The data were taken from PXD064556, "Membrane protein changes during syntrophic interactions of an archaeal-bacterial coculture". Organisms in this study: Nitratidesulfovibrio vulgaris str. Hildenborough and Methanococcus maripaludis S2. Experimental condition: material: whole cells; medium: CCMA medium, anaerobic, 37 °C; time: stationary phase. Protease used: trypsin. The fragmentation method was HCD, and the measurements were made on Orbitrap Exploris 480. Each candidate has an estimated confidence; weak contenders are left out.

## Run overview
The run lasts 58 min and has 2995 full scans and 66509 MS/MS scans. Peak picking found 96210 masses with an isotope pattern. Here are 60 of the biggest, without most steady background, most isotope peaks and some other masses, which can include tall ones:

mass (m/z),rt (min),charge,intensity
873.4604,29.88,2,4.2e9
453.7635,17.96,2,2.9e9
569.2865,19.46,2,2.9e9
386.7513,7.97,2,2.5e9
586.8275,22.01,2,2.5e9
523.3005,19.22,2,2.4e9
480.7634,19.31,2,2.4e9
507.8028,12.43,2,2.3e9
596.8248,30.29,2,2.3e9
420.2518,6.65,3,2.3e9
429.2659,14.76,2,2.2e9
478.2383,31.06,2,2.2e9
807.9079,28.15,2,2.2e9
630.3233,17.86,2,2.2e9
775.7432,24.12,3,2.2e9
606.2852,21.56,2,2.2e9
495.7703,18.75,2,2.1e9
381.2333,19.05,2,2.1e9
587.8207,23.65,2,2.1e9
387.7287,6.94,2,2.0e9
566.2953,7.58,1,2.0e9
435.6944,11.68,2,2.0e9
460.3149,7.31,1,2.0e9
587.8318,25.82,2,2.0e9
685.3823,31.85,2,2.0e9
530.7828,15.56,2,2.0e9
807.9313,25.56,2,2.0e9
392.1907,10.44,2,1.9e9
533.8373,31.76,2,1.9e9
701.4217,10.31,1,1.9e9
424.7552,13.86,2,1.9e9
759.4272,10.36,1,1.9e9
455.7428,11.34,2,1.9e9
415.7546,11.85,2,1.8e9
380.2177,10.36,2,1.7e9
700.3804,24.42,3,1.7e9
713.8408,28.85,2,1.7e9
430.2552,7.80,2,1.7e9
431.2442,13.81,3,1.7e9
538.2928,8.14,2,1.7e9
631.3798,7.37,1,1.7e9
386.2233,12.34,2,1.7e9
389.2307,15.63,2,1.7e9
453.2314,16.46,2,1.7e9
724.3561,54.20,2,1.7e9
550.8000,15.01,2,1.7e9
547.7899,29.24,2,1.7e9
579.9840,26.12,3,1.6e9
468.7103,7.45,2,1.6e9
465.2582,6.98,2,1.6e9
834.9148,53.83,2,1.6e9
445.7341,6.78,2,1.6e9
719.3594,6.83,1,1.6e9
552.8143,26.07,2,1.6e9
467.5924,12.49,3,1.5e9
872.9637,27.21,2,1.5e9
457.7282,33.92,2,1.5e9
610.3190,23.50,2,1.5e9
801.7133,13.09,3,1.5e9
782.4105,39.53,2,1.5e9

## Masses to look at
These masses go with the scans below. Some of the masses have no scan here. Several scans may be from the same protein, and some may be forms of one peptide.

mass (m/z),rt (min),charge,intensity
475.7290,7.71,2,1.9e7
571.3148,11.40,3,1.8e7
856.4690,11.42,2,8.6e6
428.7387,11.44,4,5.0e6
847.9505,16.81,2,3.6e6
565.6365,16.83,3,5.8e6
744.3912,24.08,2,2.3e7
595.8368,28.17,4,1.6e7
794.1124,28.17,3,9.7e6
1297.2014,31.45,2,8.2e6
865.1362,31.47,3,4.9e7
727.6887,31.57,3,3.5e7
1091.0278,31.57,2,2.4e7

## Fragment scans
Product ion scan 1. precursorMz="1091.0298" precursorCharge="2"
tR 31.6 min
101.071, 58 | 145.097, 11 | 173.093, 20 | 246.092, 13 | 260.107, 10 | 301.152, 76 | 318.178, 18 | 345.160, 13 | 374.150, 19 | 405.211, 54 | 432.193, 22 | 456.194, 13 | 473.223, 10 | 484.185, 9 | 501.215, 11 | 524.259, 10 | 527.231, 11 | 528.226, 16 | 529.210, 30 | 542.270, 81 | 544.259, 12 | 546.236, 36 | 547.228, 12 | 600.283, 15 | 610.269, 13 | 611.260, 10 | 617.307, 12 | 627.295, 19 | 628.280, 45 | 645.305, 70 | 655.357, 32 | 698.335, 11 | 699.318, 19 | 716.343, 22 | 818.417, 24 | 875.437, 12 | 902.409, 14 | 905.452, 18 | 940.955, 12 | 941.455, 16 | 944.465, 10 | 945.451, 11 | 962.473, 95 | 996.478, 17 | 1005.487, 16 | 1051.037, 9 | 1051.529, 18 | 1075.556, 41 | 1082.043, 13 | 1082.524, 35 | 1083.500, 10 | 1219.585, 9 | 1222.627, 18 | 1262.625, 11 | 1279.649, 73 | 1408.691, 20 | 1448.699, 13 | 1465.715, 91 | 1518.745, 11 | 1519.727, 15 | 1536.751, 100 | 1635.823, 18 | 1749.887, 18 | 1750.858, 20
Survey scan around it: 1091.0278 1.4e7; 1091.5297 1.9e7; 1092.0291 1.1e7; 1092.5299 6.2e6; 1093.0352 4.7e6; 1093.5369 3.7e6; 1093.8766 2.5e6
Proposed peptides:
  TAQMNVAGEGFIGSYLHSNGK | 0.99
Source protein: Elongation factor Ts (tsf, Q72DQ6, Nitratidesulfovibrio vulgaris)
Annotation: y15+ (1536.751); y9+ (962.473); y14+ (1465.715); y5+ (542.270); b3+ (301.152); y12+ (1279.649); b6+ (645.305); imm. Q (101.071); y4+ (405.211); b6-NH3+ (628.280); y10+ (1075.556); b5+ (546.236); p-NH3++ (1082.524); y6+ (655.357); b5-NH3+ (529.210); y7+ (818.417); b4+ (432.193); b7+ (716.343); y13+ (1408.691); b2+ (173.093); internal QMN (374.150); b6-H2O+ (627.295); b7-NH3+ (699.318); y11+ (1222.627); y16+ (1635.823); y3+ (318.178); y8+ (905.452); y19-NH3++ (996.478); y18++ 13C (941.455); b5-H2O+ (528.226); y15-NH3+ (1519.727); b9+ (902.409); internal MNV (345.160); y14-NH3+ (1448.699); internal MN (246.092); y17++ (875.437); a6+ (617.307); y18++ (940.955); a2+ (145.097); y12-NH3+ (1262.625); b7-H2O+ (698.335); y15-H2O+ (1518.745); y9-NH3+ (945.451); y9-H2O+ (944.465); internal QM (260.107); internal QMNV (473.223); y5-H2O+ (524.259); b12+ (1219.585)

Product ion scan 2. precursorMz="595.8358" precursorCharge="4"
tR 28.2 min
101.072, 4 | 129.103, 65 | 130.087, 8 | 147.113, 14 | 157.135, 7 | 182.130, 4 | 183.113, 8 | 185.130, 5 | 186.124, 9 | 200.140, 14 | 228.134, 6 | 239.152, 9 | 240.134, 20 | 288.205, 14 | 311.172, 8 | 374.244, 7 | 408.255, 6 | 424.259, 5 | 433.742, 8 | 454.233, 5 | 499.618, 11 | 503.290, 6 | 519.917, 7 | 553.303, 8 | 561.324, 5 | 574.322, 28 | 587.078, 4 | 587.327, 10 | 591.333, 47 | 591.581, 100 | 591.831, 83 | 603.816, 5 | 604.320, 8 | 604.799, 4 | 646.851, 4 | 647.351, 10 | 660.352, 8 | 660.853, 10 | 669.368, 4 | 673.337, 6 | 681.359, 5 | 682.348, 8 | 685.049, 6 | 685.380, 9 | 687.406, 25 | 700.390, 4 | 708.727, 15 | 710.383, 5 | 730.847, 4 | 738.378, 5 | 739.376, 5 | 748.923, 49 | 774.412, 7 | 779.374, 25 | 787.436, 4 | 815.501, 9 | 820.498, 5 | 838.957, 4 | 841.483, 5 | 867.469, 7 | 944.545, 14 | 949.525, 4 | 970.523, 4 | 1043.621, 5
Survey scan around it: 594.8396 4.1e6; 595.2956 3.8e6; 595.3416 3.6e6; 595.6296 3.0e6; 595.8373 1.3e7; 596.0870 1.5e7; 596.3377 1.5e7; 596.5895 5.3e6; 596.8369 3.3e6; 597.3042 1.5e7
Proposed peptides:
  QKALEEGKPENIVEKIAEGAVK | 0.99
Source protein: Elongation factor Ts (tsf, Q72DQ6, Nitratidesulfovibrio vulgaris)
Annotation: p-NH3++++ (591.581); p-NH3++++ 13C (591.831); y1-H2O+ (129.103); y14++ (748.923); p-H2O++++ (591.333); y6+ (574.322); y7+ (687.406); b2-NH3+ (240.134); y20+++ (708.727); y1+ (147.113); internal KA (200.140); y9+ (944.545); y14+++ (499.618); b12-NH3++ (660.853); y18+++ (647.351); y8+ (815.501); internal GK (186.124); y19+++ 13C (685.380); b2-H2O+ (239.152); b5-NH3+ (553.303); b12-H2O++ (660.352); b6-NH3+ (682.348); y1-NH3+ (130.087); b3-NH3+ (311.172); b8-H2O++ (433.742); internal AL-CO (157.135); b8-NH3+ (867.469); b14-H2O++ (774.412); y4+ (374.244); y5+ (503.290); y8++ (408.255); internal NI (228.134); y19+++ (685.049); y16+++ (561.324); y10+ (1043.621); b13-NH3++ (710.383); b11-H2O++ (603.816); internal AL (185.130); b6-H2O+ (681.359); internal PENI (454.233); y16++ (841.483); b7-H2O+ (738.378); y18++ (970.523); y13++ (700.390); b15-NH3++ (838.957); a1+ (101.072)

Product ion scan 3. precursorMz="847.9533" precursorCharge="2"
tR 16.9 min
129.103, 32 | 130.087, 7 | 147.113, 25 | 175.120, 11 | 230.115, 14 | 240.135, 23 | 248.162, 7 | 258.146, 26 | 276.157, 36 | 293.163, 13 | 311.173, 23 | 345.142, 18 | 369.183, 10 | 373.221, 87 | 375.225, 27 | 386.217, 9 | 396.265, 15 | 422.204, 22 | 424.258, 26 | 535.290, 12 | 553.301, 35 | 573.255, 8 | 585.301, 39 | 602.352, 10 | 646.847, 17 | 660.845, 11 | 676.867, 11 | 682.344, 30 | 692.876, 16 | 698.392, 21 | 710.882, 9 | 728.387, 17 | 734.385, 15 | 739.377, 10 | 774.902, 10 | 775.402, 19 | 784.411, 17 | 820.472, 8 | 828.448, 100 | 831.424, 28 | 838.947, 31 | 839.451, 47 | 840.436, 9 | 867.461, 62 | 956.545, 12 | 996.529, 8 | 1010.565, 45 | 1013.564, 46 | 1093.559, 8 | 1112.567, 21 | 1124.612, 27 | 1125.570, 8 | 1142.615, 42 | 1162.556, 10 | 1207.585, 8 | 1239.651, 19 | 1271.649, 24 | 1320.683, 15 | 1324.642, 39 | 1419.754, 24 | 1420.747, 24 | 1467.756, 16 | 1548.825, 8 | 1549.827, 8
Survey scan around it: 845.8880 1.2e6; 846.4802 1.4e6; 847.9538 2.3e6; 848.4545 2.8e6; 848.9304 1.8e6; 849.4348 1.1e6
Proposed peptides:
  [-17.0265]-QKALEEGKPENIVEK | 0.99
Source protein: Elongation factor Ts (tsf, Q72DQ6, Nitratidesulfovibrio vulgaris)
Annotation: y7+ (828.448); b8+ (867.461); p-H2O++ 13C (839.451); y9+ (1013.564); y10+ (1142.615); y2+ (276.157); b5+ (553.301); y1-H2O+ (129.103); p-H2O++ (838.947); b6+ (682.344); y3+ (375.225); b4+ (424.258); y2-H2O+ (258.146); y1+ (147.113); y11+ (1271.649); b13+ (1419.754); b13+ 13C (1420.747); b2+ (240.135); b3+ (311.173); y13++ (728.387); y12++ (692.876); b12+ (1320.683); a4+ (396.265); b3-H2O+ (293.163); y8+ (956.545); b5-H2O+ (535.290); b12++ (660.845); y5+ (602.352); b14++ (774.902); b10+ (1093.559); y1-NH3+ (130.087)

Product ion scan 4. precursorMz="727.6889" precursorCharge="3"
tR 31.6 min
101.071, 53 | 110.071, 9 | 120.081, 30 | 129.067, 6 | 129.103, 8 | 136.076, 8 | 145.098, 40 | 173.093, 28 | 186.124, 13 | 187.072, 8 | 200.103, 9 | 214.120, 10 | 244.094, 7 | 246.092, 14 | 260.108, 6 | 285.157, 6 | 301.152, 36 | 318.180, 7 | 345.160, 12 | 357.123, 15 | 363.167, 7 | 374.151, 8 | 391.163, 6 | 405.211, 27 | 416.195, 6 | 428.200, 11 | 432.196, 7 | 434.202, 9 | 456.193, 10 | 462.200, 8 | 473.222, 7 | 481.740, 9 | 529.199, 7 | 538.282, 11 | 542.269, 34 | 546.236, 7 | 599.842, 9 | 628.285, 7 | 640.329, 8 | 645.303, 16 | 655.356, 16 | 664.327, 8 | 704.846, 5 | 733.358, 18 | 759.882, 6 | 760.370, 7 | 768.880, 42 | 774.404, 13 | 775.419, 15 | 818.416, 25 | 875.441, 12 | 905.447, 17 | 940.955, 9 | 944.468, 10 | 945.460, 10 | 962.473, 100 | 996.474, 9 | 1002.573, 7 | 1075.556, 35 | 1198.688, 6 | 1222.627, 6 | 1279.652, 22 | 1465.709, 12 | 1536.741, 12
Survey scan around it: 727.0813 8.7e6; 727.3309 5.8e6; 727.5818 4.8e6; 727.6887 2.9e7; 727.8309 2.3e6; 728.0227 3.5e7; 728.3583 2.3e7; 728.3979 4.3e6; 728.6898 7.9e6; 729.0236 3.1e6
The same neutral mass as scan 1, in a different charge state and at about the same time. Shared peaks include scan 1's y9+, y10+, y11+, y12+, y14+, y15+, y17++ and y18++.
Proposed peptides:
  TAQMNVAGEGFIGSYLHSNGK | 0.99
Source protein: Elongation factor Ts (tsf, Q72DQ6, Nitratidesulfovibrio vulgaris)
Annotation: y9+ (962.473); imm. Q (101.071); y15++ (768.880); a2+ (145.098); b3+ (301.152); y10+ (1075.556); y5+ (542.269); imm. F (120.081); b2+ (173.093); y4+ (405.211); y7+ (818.416); y12+ (1279.652); y14++ (733.358); y8+ (905.447); y6+ (655.356); b6+ (645.303); internal MN (246.092); y2-H2O+ (186.124); y14+ (1465.709); internal MNV (345.160); y17++ (875.441); y15+ (1536.741); y10++ (538.282); y9-H2O+ (944.468); internal NV (214.120); imm. H (110.071); y9++ (481.740); y18++ (940.955); y19-NH3++ (996.474); internal AQ (200.103); y12++ (640.329); imm. Y (136.076); y1-H2O+ (129.103); internal GE (187.072); internal QMN (374.151); y3+ (318.180); internal GEG (244.094); b6-NH3+ (628.285); b4+ (432.196); b5+ (546.236); y9-NH3++ (473.222); y15-NH3++ (760.370); internal AG (129.067); internal QM (260.108); y11+ (1222.627); internal MNVA (416.195); y15-H2O++ (759.882); internal NVA (285.157); internal GEGF (391.163); y13++ (704.846)

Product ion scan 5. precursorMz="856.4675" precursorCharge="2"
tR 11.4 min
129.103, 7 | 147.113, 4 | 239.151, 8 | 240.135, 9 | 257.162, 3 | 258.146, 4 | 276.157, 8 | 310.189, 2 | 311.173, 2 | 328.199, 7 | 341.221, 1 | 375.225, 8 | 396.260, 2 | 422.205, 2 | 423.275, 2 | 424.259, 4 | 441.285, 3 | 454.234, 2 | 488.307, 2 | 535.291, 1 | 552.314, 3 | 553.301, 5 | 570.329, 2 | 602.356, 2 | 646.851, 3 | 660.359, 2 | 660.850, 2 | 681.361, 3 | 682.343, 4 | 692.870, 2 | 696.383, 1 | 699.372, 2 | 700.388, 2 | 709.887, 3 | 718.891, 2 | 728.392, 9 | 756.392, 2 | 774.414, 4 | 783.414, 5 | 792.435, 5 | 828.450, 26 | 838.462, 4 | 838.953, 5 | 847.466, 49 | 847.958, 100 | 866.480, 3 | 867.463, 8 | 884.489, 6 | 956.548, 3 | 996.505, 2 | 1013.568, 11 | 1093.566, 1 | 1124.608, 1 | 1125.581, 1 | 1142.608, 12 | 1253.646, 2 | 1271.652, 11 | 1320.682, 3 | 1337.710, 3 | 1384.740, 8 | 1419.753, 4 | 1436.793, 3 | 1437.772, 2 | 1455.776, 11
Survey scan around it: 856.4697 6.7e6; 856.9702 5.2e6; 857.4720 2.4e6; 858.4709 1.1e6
Against scan 3, this peptide measures about 17.03 Da heavier. Recurring here: that scan's y5+, y7+, y8+, y9+, y10+, y11+, y12++ and y13++. Shifted by that mass: scan 3's b2+ to 257.162, b3+ to 328.199, b4+ to 441.285, b5+ to 570.329, b6+ to 699.372.
Proposed peptides:
  QKALEEGKPENIVEK | 0.99
Source protein: Elongation factor Ts (tsf, Q72DQ6, Nitratidesulfovibrio vulgaris)
Annotation: p-NH3++ (847.958); p-H2O++ (847.466); y7+ (828.450); y10+ (1142.608); y9+ (1013.568); y13+ (1455.776); y11+ (1271.652); b2-NH3+ (240.135); y13++ (728.392); b8-NH3+ (867.463); y2+ (276.157); b2-H2O+ (239.151); y12+ (1384.740); y3+ (375.225); y1-H2O+ (129.103); b3+ (328.199); b8+ (884.489); b5-NH3+ (553.301); y14++ (792.435); b14++ (783.414); b6-NH3+ (682.343); b13-NH3+ (1419.753); b14-H2O++ (774.414); y2-H2O+ (258.146); b4-NH3+ (424.259); y1+ (147.113); b8-H2O+ (866.480); b13-H2O++ (709.887); y8+ (956.548); b12-NH3+ (1320.682); b13+ (1436.793); b6-H2O+ (681.361); b5-H2O+ (552.314); b4+ (441.285); b2+ (257.162); b12+ (1337.710); b5+ (570.329); b3-NH3+ (311.173); y5+ (602.356); y12++ (692.870); b6+ (699.372); b13++ (718.891); b4-H2O+ (423.275); b12-NH3++ (660.850); b7+ (756.392); internal PENI (454.234); b3-H2O+ (310.189); y4+ (488.307); y13-H2O+ (1437.772); b12-H2O++ (660.359); y11-H2O+ (1253.646); y10-H2O+ (1124.608); b10-NH3+ (1093.566); y10-NH3+ (1125.581)

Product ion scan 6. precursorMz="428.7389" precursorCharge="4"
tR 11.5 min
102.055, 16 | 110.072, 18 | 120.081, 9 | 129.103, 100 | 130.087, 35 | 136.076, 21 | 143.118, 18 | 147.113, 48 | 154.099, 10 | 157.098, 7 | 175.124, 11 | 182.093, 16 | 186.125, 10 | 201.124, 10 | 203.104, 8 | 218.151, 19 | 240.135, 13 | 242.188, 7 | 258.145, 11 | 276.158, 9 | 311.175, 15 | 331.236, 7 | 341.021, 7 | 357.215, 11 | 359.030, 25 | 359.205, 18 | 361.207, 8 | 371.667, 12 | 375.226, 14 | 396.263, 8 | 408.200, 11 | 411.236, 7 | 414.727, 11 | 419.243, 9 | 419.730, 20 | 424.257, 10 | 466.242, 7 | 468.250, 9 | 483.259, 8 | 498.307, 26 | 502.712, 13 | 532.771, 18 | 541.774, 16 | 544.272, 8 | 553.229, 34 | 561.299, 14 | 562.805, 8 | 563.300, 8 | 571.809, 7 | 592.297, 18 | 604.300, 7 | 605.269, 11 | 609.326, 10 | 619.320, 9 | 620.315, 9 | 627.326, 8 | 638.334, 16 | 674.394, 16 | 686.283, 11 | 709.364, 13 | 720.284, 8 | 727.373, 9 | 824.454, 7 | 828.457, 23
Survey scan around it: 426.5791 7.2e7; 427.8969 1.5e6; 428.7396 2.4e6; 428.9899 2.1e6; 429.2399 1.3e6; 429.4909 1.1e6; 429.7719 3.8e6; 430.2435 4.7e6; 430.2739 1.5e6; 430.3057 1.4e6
The same neutral mass as scan 5, at another charge and at about the same time. Recurring here: that scan's y1+, y2+, y3+ and y7+.
Proposed peptides:
  QKALEEGKPENIVEK | 0.90
Source protein: Elongation factor Ts (tsf, Q72DQ6, Nitratidesulfovibrio vulgaris)
Annotation: y1-H2O+ (129.103); y1+ (147.113); y1-NH3+ (130.087); y7+ (828.457); imm. E (102.055); b3-NH3+ (311.175); y3+ (375.226); b2-NH3+ (240.135); y3-H2O+ (357.215); y2-H2O+ (258.145); y7++ (414.727); b4-NH3+ (424.257); b2-H2O++ (120.081); y2+ (276.158); y10-H2O++ (562.805); y11-H2O++ (627.326); y10-NH3++ (563.300); b11-NH3++ (604.300); y10++ (571.809)

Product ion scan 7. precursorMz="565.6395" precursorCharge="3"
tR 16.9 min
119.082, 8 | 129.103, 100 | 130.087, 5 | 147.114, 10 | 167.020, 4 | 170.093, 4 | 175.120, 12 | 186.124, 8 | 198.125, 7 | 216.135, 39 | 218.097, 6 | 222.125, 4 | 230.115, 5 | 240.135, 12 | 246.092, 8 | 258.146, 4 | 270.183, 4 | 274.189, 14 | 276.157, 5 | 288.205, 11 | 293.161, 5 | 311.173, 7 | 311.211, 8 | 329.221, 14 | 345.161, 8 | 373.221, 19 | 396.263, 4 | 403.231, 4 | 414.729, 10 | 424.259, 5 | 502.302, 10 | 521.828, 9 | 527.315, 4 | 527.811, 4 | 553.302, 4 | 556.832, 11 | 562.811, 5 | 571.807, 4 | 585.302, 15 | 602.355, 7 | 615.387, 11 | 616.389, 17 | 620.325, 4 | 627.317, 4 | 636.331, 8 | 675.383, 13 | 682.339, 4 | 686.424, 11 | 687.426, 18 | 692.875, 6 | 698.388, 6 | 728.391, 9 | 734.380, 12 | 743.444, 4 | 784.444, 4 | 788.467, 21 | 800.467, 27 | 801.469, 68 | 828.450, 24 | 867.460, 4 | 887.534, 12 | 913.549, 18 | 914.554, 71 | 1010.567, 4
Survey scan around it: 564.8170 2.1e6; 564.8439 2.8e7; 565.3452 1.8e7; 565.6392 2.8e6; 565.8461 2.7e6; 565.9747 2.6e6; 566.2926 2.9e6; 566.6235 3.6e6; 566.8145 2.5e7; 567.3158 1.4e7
Same neutral mass as scan 3, in a different charge state and at about the same time. Recurring here: scan 3's b6+, b8+, y1+, y2+, y5+, y7+, y12++ and y13++.
Proposed peptides:
  [-17.0265]-QKALEEGKPENIVEK | 0.99
Source protein: Elongation factor Ts (tsf, Q72DQ6, Nitratidesulfovibrio vulgaris)
Annotation: y1-H2O+ (129.103); y7+ (828.450); b2+ (240.135); y1+ (147.114); y7++ (414.729); y13++ (728.391); y11++ (636.331); b3+ (311.173); y5+ (602.355); y12++ (692.875); b3-H2O+ (293.161); b4+ (424.259); y1-NH3+ (130.087); y2+ (276.157); b5+ (553.302); y10++ (571.807); y2-H2O+ (258.146); b2-H2O+ (222.125); b6+ (682.339); b8+ (867.460); a4+ (396.263)
Probable second peptide in the scan: SKINAIVEVR [z=2] - y1+ (175.120); b2+ (216.135); y2+ (274.189); b3+ (329.221); y3+ (403.231); y4+ (502.302); y5+ (615.387); y6+ (686.424); y7+ (800.467); y8+ (913.549)

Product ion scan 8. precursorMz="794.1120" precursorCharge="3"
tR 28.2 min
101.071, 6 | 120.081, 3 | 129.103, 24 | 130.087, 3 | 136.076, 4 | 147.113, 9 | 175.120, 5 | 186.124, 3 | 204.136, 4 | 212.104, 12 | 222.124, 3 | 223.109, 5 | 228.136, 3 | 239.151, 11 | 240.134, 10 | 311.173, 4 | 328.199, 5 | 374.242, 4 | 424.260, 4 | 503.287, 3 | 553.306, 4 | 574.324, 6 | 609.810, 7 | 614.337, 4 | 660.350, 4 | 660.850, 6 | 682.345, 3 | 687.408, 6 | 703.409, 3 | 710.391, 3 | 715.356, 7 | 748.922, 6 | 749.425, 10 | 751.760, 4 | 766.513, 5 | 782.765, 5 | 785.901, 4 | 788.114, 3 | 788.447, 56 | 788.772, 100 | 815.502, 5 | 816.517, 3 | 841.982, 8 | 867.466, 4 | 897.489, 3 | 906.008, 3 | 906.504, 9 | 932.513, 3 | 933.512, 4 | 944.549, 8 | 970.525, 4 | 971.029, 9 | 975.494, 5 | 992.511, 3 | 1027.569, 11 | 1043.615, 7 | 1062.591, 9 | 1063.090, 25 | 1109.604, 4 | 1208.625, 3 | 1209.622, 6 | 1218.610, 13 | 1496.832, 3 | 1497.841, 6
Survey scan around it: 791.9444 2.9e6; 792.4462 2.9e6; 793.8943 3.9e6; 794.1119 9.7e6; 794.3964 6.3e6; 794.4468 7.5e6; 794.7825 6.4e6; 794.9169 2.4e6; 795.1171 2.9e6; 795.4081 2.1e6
The same neutral mass as scan 2, at another charge and at about the same time. Recurring here: that scan's y5+, y6+, y7+, y8+, y9+, y10+, y14++ and y18++.
Proposed peptides:
  QKALEEGKPENIVEKIAEGAVK | 0.99
Source protein: Elongation factor Ts (tsf, Q72DQ6, Nitratidesulfovibrio vulgaris)
Annotation: p-NH3+++ (788.447); y1-H2O+ (129.103); b2-H2O+ (239.151); b2-NH3+ (240.134); y14++ 13C (749.425); y20++ (1062.591); y1+ (147.113); y9+ (944.549); y10+ (1043.615); y7+ (687.408); y6+ (574.324); a1+ (101.071); y14++ (748.922); y14+ 13C (1497.841); b12-NH3++ (660.850); b3+ (328.199); y8+ (815.502); b8-NH3+ (867.466); y4+ (374.242); y18++ (970.525); b4-NH3+ (424.260); b5-NH3+ (553.306); b12-H2O++ (660.350); b3-NH3+ (311.173); y1-NH3+ (130.087); b2-H2O++ (120.081); y17++ (906.008); y14+ (1496.832); b6-NH3+ (682.345); b13-NH3++ (710.391); y17-NH3++ (897.489); y5+ (503.287); internal GAV (228.136); p-H2O+++ (788.114)

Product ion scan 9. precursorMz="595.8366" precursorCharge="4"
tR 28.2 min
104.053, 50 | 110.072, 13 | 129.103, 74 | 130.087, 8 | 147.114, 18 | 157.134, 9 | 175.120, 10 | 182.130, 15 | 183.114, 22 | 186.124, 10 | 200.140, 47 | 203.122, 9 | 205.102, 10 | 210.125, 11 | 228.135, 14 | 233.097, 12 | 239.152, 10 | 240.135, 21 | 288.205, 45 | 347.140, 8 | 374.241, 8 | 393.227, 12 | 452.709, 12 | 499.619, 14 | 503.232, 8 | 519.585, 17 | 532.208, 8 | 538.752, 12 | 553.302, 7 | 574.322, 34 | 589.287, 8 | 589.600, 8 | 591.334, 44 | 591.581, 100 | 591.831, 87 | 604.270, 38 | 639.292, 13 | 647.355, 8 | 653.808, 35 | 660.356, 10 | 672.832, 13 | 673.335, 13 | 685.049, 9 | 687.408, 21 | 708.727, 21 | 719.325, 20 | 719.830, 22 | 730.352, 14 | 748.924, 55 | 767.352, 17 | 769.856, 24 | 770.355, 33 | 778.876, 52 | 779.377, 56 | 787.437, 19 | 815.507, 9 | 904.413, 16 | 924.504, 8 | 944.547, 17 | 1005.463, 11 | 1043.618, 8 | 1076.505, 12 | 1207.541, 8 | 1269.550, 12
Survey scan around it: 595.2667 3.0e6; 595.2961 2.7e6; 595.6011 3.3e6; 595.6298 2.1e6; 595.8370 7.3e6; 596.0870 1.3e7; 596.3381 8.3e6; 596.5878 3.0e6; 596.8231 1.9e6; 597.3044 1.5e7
Same neutral mass as scan 8, in a different charge state and at about the same time. Recurring here: scan 8's y1+, y4+, y6+, y7+, y8+, y9+, y10+ and y14++.
Proposed peptides:
  QKALEEGKPENIVEKIAEGAVK | 0.99
Source protein: Elongation factor Ts (tsf, Q72DQ6, Nitratidesulfovibrio vulgaris)
Annotation: p-NH3++++ (591.581); p-NH3++++ 13C (591.831); y1-H2O+ (129.103); y14++ (748.924); p-H2O++++ (591.334); y6+ (574.322); y7+ (687.408); b2-NH3+ (240.135); y20+++ (708.727); y1+ (147.114); y9+ (944.547); y14+++ (499.619); internal GAV (228.135); b2-H2O+ (239.152); b12-H2O++ (660.356); y8+ (815.507); y19+++ (685.049); y18+++ (647.355); y1-NH3+ (130.087); y10+ (1043.618); y4+ (374.241); b5-NH3+ (553.302)
Probable second peptide in the scan: GGMTMVMATHQMDFAR [z=3] - y1+ (175.120); b4+ (347.140); y3+ (393.227); y5+ (639.292); y6+ (767.352); y7+ (904.413); y8+ (1005.463); y9+ (1076.505); y10+ (1207.541)

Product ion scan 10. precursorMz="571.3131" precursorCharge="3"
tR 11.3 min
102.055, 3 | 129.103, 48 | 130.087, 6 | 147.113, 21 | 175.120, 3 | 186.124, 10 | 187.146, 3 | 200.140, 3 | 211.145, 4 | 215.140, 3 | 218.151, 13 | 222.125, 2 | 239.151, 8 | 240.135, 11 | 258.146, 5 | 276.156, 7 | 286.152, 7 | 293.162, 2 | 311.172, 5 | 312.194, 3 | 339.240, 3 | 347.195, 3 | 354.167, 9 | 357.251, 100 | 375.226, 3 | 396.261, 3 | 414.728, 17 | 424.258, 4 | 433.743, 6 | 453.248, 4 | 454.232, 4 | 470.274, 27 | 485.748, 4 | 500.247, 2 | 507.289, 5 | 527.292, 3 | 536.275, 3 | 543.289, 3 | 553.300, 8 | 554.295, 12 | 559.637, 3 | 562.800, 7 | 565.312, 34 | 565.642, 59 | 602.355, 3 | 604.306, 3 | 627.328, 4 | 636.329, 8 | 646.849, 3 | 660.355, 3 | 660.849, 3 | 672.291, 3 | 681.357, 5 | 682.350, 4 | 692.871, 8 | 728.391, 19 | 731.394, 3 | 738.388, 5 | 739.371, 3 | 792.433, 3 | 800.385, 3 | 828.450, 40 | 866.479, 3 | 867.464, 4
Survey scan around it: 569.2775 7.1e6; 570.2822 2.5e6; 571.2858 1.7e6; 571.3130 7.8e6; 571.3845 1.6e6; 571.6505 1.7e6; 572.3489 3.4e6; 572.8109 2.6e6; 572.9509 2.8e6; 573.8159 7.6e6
The same neutral mass as scan 5, in a different charge state and at about the same time. Shared peaks include scan 5's y1+, y2+, y3+, y5+, y7+, y12++, y13++ and y14++.
Proposed peptides:
  QKALEEGKPENIVEK | 0.99
Source protein: Elongation factor Ts (tsf, Q72DQ6, Nitratidesulfovibrio vulgaris)
Annotation: p-NH3+++ (565.642); y1-H2O+ (129.103); y7+ (828.450); p-H2O+++ (565.312); y1+ (147.113); y13++ (728.391); y7++ (414.728); b2-NH3+ (240.135); internal GK (186.124); b5-NH3+ (553.300); y11++ (636.329); b2-H2O+ (239.151); y12++ (692.871); y2+ (276.156); y10-H2O++ (562.800); b8-H2O++ (433.743); y1-NH3+ (130.087); y9++ (507.289); b3-NH3+ (311.172); y2-H2O+ (258.146); b7-H2O+ (738.388); b6-H2O+ (681.357); b6-NH3+ (682.350); b4-NH3+ (424.258); y11-H2O++ (627.328); internal PENI (454.232); b8-NH3+ (867.464); b12-NH3++ (660.849); imm. E (102.055); b11-NH3++ (604.306); y5+ (602.355); b12-H2O++ (660.355); b7-NH3+ (739.371); b8-H2O+ (866.479); y6+ (731.394); internal KA (200.140); y14++ (792.433); y3+ (375.226)

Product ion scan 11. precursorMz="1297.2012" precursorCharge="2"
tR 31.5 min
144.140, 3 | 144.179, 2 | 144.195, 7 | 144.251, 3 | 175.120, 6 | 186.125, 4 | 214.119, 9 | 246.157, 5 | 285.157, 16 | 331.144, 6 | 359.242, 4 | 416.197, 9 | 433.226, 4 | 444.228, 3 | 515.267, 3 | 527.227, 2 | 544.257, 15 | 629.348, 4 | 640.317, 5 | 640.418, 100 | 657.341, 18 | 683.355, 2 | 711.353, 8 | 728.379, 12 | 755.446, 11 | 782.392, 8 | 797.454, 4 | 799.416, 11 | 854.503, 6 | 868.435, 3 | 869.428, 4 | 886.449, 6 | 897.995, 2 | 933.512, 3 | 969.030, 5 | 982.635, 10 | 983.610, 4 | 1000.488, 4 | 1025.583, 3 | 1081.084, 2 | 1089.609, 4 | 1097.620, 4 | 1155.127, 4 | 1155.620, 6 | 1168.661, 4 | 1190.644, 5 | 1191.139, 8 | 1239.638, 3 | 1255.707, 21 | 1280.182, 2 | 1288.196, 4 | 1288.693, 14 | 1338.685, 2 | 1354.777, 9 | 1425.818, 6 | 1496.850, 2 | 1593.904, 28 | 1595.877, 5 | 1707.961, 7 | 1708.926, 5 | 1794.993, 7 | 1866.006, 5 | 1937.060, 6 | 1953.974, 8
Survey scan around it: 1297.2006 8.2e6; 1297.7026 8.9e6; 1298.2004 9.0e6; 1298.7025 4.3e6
Proposed peptides:
  NVAMQIAASNPAAVSADKVDPALIAR | 0.99
Source protein: Elongation factor Ts (tsf, Q72DQ6, Nitratidesulfovibrio vulgaris)
Annotation: y6+ (640.418); y16+ (1593.904); y12+ (1255.707); b6+ (657.341); b3+ (285.157); b5+ (544.257); p-NH3++ (1288.693); b7+ (728.379); y7+ (755.446); b8+ (799.416); b2+ (214.119); b4+ (416.197); y13+ (1354.777); b7-NH3+ (711.353); y24++ 13C (1191.139); b8-NH3+ (782.392); b20+ (1953.974); y18+ (1794.993); y17+ (1707.961); y20+ (1937.060); b9+ (886.449); y23++ 13C (1155.620); y14+ (1425.818); internal AMQ (331.144); y1+ (175.120); y19+ (1866.006); y2+ (246.157); y24++ (1190.644); b6-NH3+ (640.317); y20++ (969.030); b10+ (1000.488); p-H2O++ (1288.196); b9-NH3+ (869.428); a2+ (186.125); y22++ (1089.609); y16++ (797.454); y23++ (1155.127); a6+ (629.348); y3+ (359.242); b9-H2O+ (868.435); y21++ (1025.583); internal AMQI (444.228); y19++ (933.512); y15+ (1496.850); b5-NH3+ (527.227); y22-NH3++ (1081.084); y18++ (897.995); b14+ (1338.685)

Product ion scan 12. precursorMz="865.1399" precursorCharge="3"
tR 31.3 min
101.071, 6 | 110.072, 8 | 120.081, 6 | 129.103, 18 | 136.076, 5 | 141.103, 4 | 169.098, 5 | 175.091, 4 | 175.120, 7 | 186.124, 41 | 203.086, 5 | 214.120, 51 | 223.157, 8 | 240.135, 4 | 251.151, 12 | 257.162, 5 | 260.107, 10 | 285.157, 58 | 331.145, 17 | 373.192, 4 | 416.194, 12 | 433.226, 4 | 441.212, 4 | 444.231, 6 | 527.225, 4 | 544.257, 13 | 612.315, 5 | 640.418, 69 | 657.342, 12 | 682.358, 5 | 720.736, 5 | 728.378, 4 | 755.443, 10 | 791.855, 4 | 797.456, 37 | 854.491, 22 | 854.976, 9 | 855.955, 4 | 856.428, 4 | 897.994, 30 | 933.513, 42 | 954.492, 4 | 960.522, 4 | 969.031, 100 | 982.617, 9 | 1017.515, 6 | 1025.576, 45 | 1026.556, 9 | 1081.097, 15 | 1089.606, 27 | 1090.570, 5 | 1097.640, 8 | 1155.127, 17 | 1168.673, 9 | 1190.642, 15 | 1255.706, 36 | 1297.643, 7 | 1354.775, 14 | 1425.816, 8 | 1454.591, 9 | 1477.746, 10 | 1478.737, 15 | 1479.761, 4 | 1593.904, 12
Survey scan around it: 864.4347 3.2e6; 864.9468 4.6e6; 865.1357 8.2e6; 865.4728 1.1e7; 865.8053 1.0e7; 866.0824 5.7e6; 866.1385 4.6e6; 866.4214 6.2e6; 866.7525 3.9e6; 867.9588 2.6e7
Same neutral mass as scan 11, at another charge and at about the same time. The peaks in common include that scan's y16++, y18++, y19++, y20++, y21++, y22++, y23++ and y24++.
Proposed peptides:
  NVAMQIAASNPAAVSADKVDPALIAR | 0.99
Source protein: Elongation factor Ts (tsf, Q72DQ6, Nitratidesulfovibrio vulgaris)
Annotation: y20++ (969.031); y6+ (640.418); b3+ (285.157); b2+ (214.120); y21++ (1025.576); y19++ (933.513); a2+ (186.124); y16++ (797.456); y12+ (1255.706); y18++ (897.994); y22++ (1089.606); internal AMQ (331.145); y23++ (1155.127); y22-NH3++ (1081.097); y24++ (1190.642); b16-H2O+ (1478.737); y13+ (1354.775); b5+ (544.257); b6+ (657.342); b4+ (416.194); y16+ (1593.904); y7+ (755.443); internal MQ (260.107); y9+ (982.617); y11+ (1168.673); y10+ (1097.640); y14+ (1425.816); y1+ (175.120); imm. Q (101.071); internal AMQI (444.231); b21-NH3++ (1017.515); internal AM (203.086); internal PA (169.098); a3+ (257.162); y20-NH3++ (960.522); internal PA-CO (141.103); internal PAA (240.135); internal AM-CO (175.091); internal MQI (373.192); b7+ (728.378)

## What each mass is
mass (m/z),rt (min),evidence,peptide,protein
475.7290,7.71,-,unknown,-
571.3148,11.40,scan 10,QKALEEGKPENIVEK,tsf
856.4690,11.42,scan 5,QKALEEGKPENIVEK,tsf
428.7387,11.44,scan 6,QKALEEGKPENIVEK,tsf
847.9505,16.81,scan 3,[-17.0265]-QKALEEGKPENIVEK,tsf
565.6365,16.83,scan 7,[-17.0265]-QKALEEGKPENIVEK,tsf
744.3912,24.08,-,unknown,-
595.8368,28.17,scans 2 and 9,QKALEEGKPENIVEKIAEGAVK,tsf
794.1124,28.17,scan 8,QKALEEGKPENIVEKIAEGAVK,tsf
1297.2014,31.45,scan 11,NVAMQIAASNPAAVSADKVDPALIAR,tsf
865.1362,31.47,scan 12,NVAMQIAASNPAAVSADKVDPALIAR,tsf
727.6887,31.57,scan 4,TAQMNVAGEGFIGSYLHSNGK,tsf
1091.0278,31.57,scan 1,TAQMNVAGEGFIGSYLHSNGK,tsf

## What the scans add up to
- Scans 1, 2, 3, 4, 5, 6, 7, 8, 9, 10, 11 and 12: 4 peptides of Elongation factor Ts (tsf, Q72DQ6, Nitratidesulfovibrio vulgaris). These scans cover residues 131-151, 177-202 and 209-230 of its 287 residues.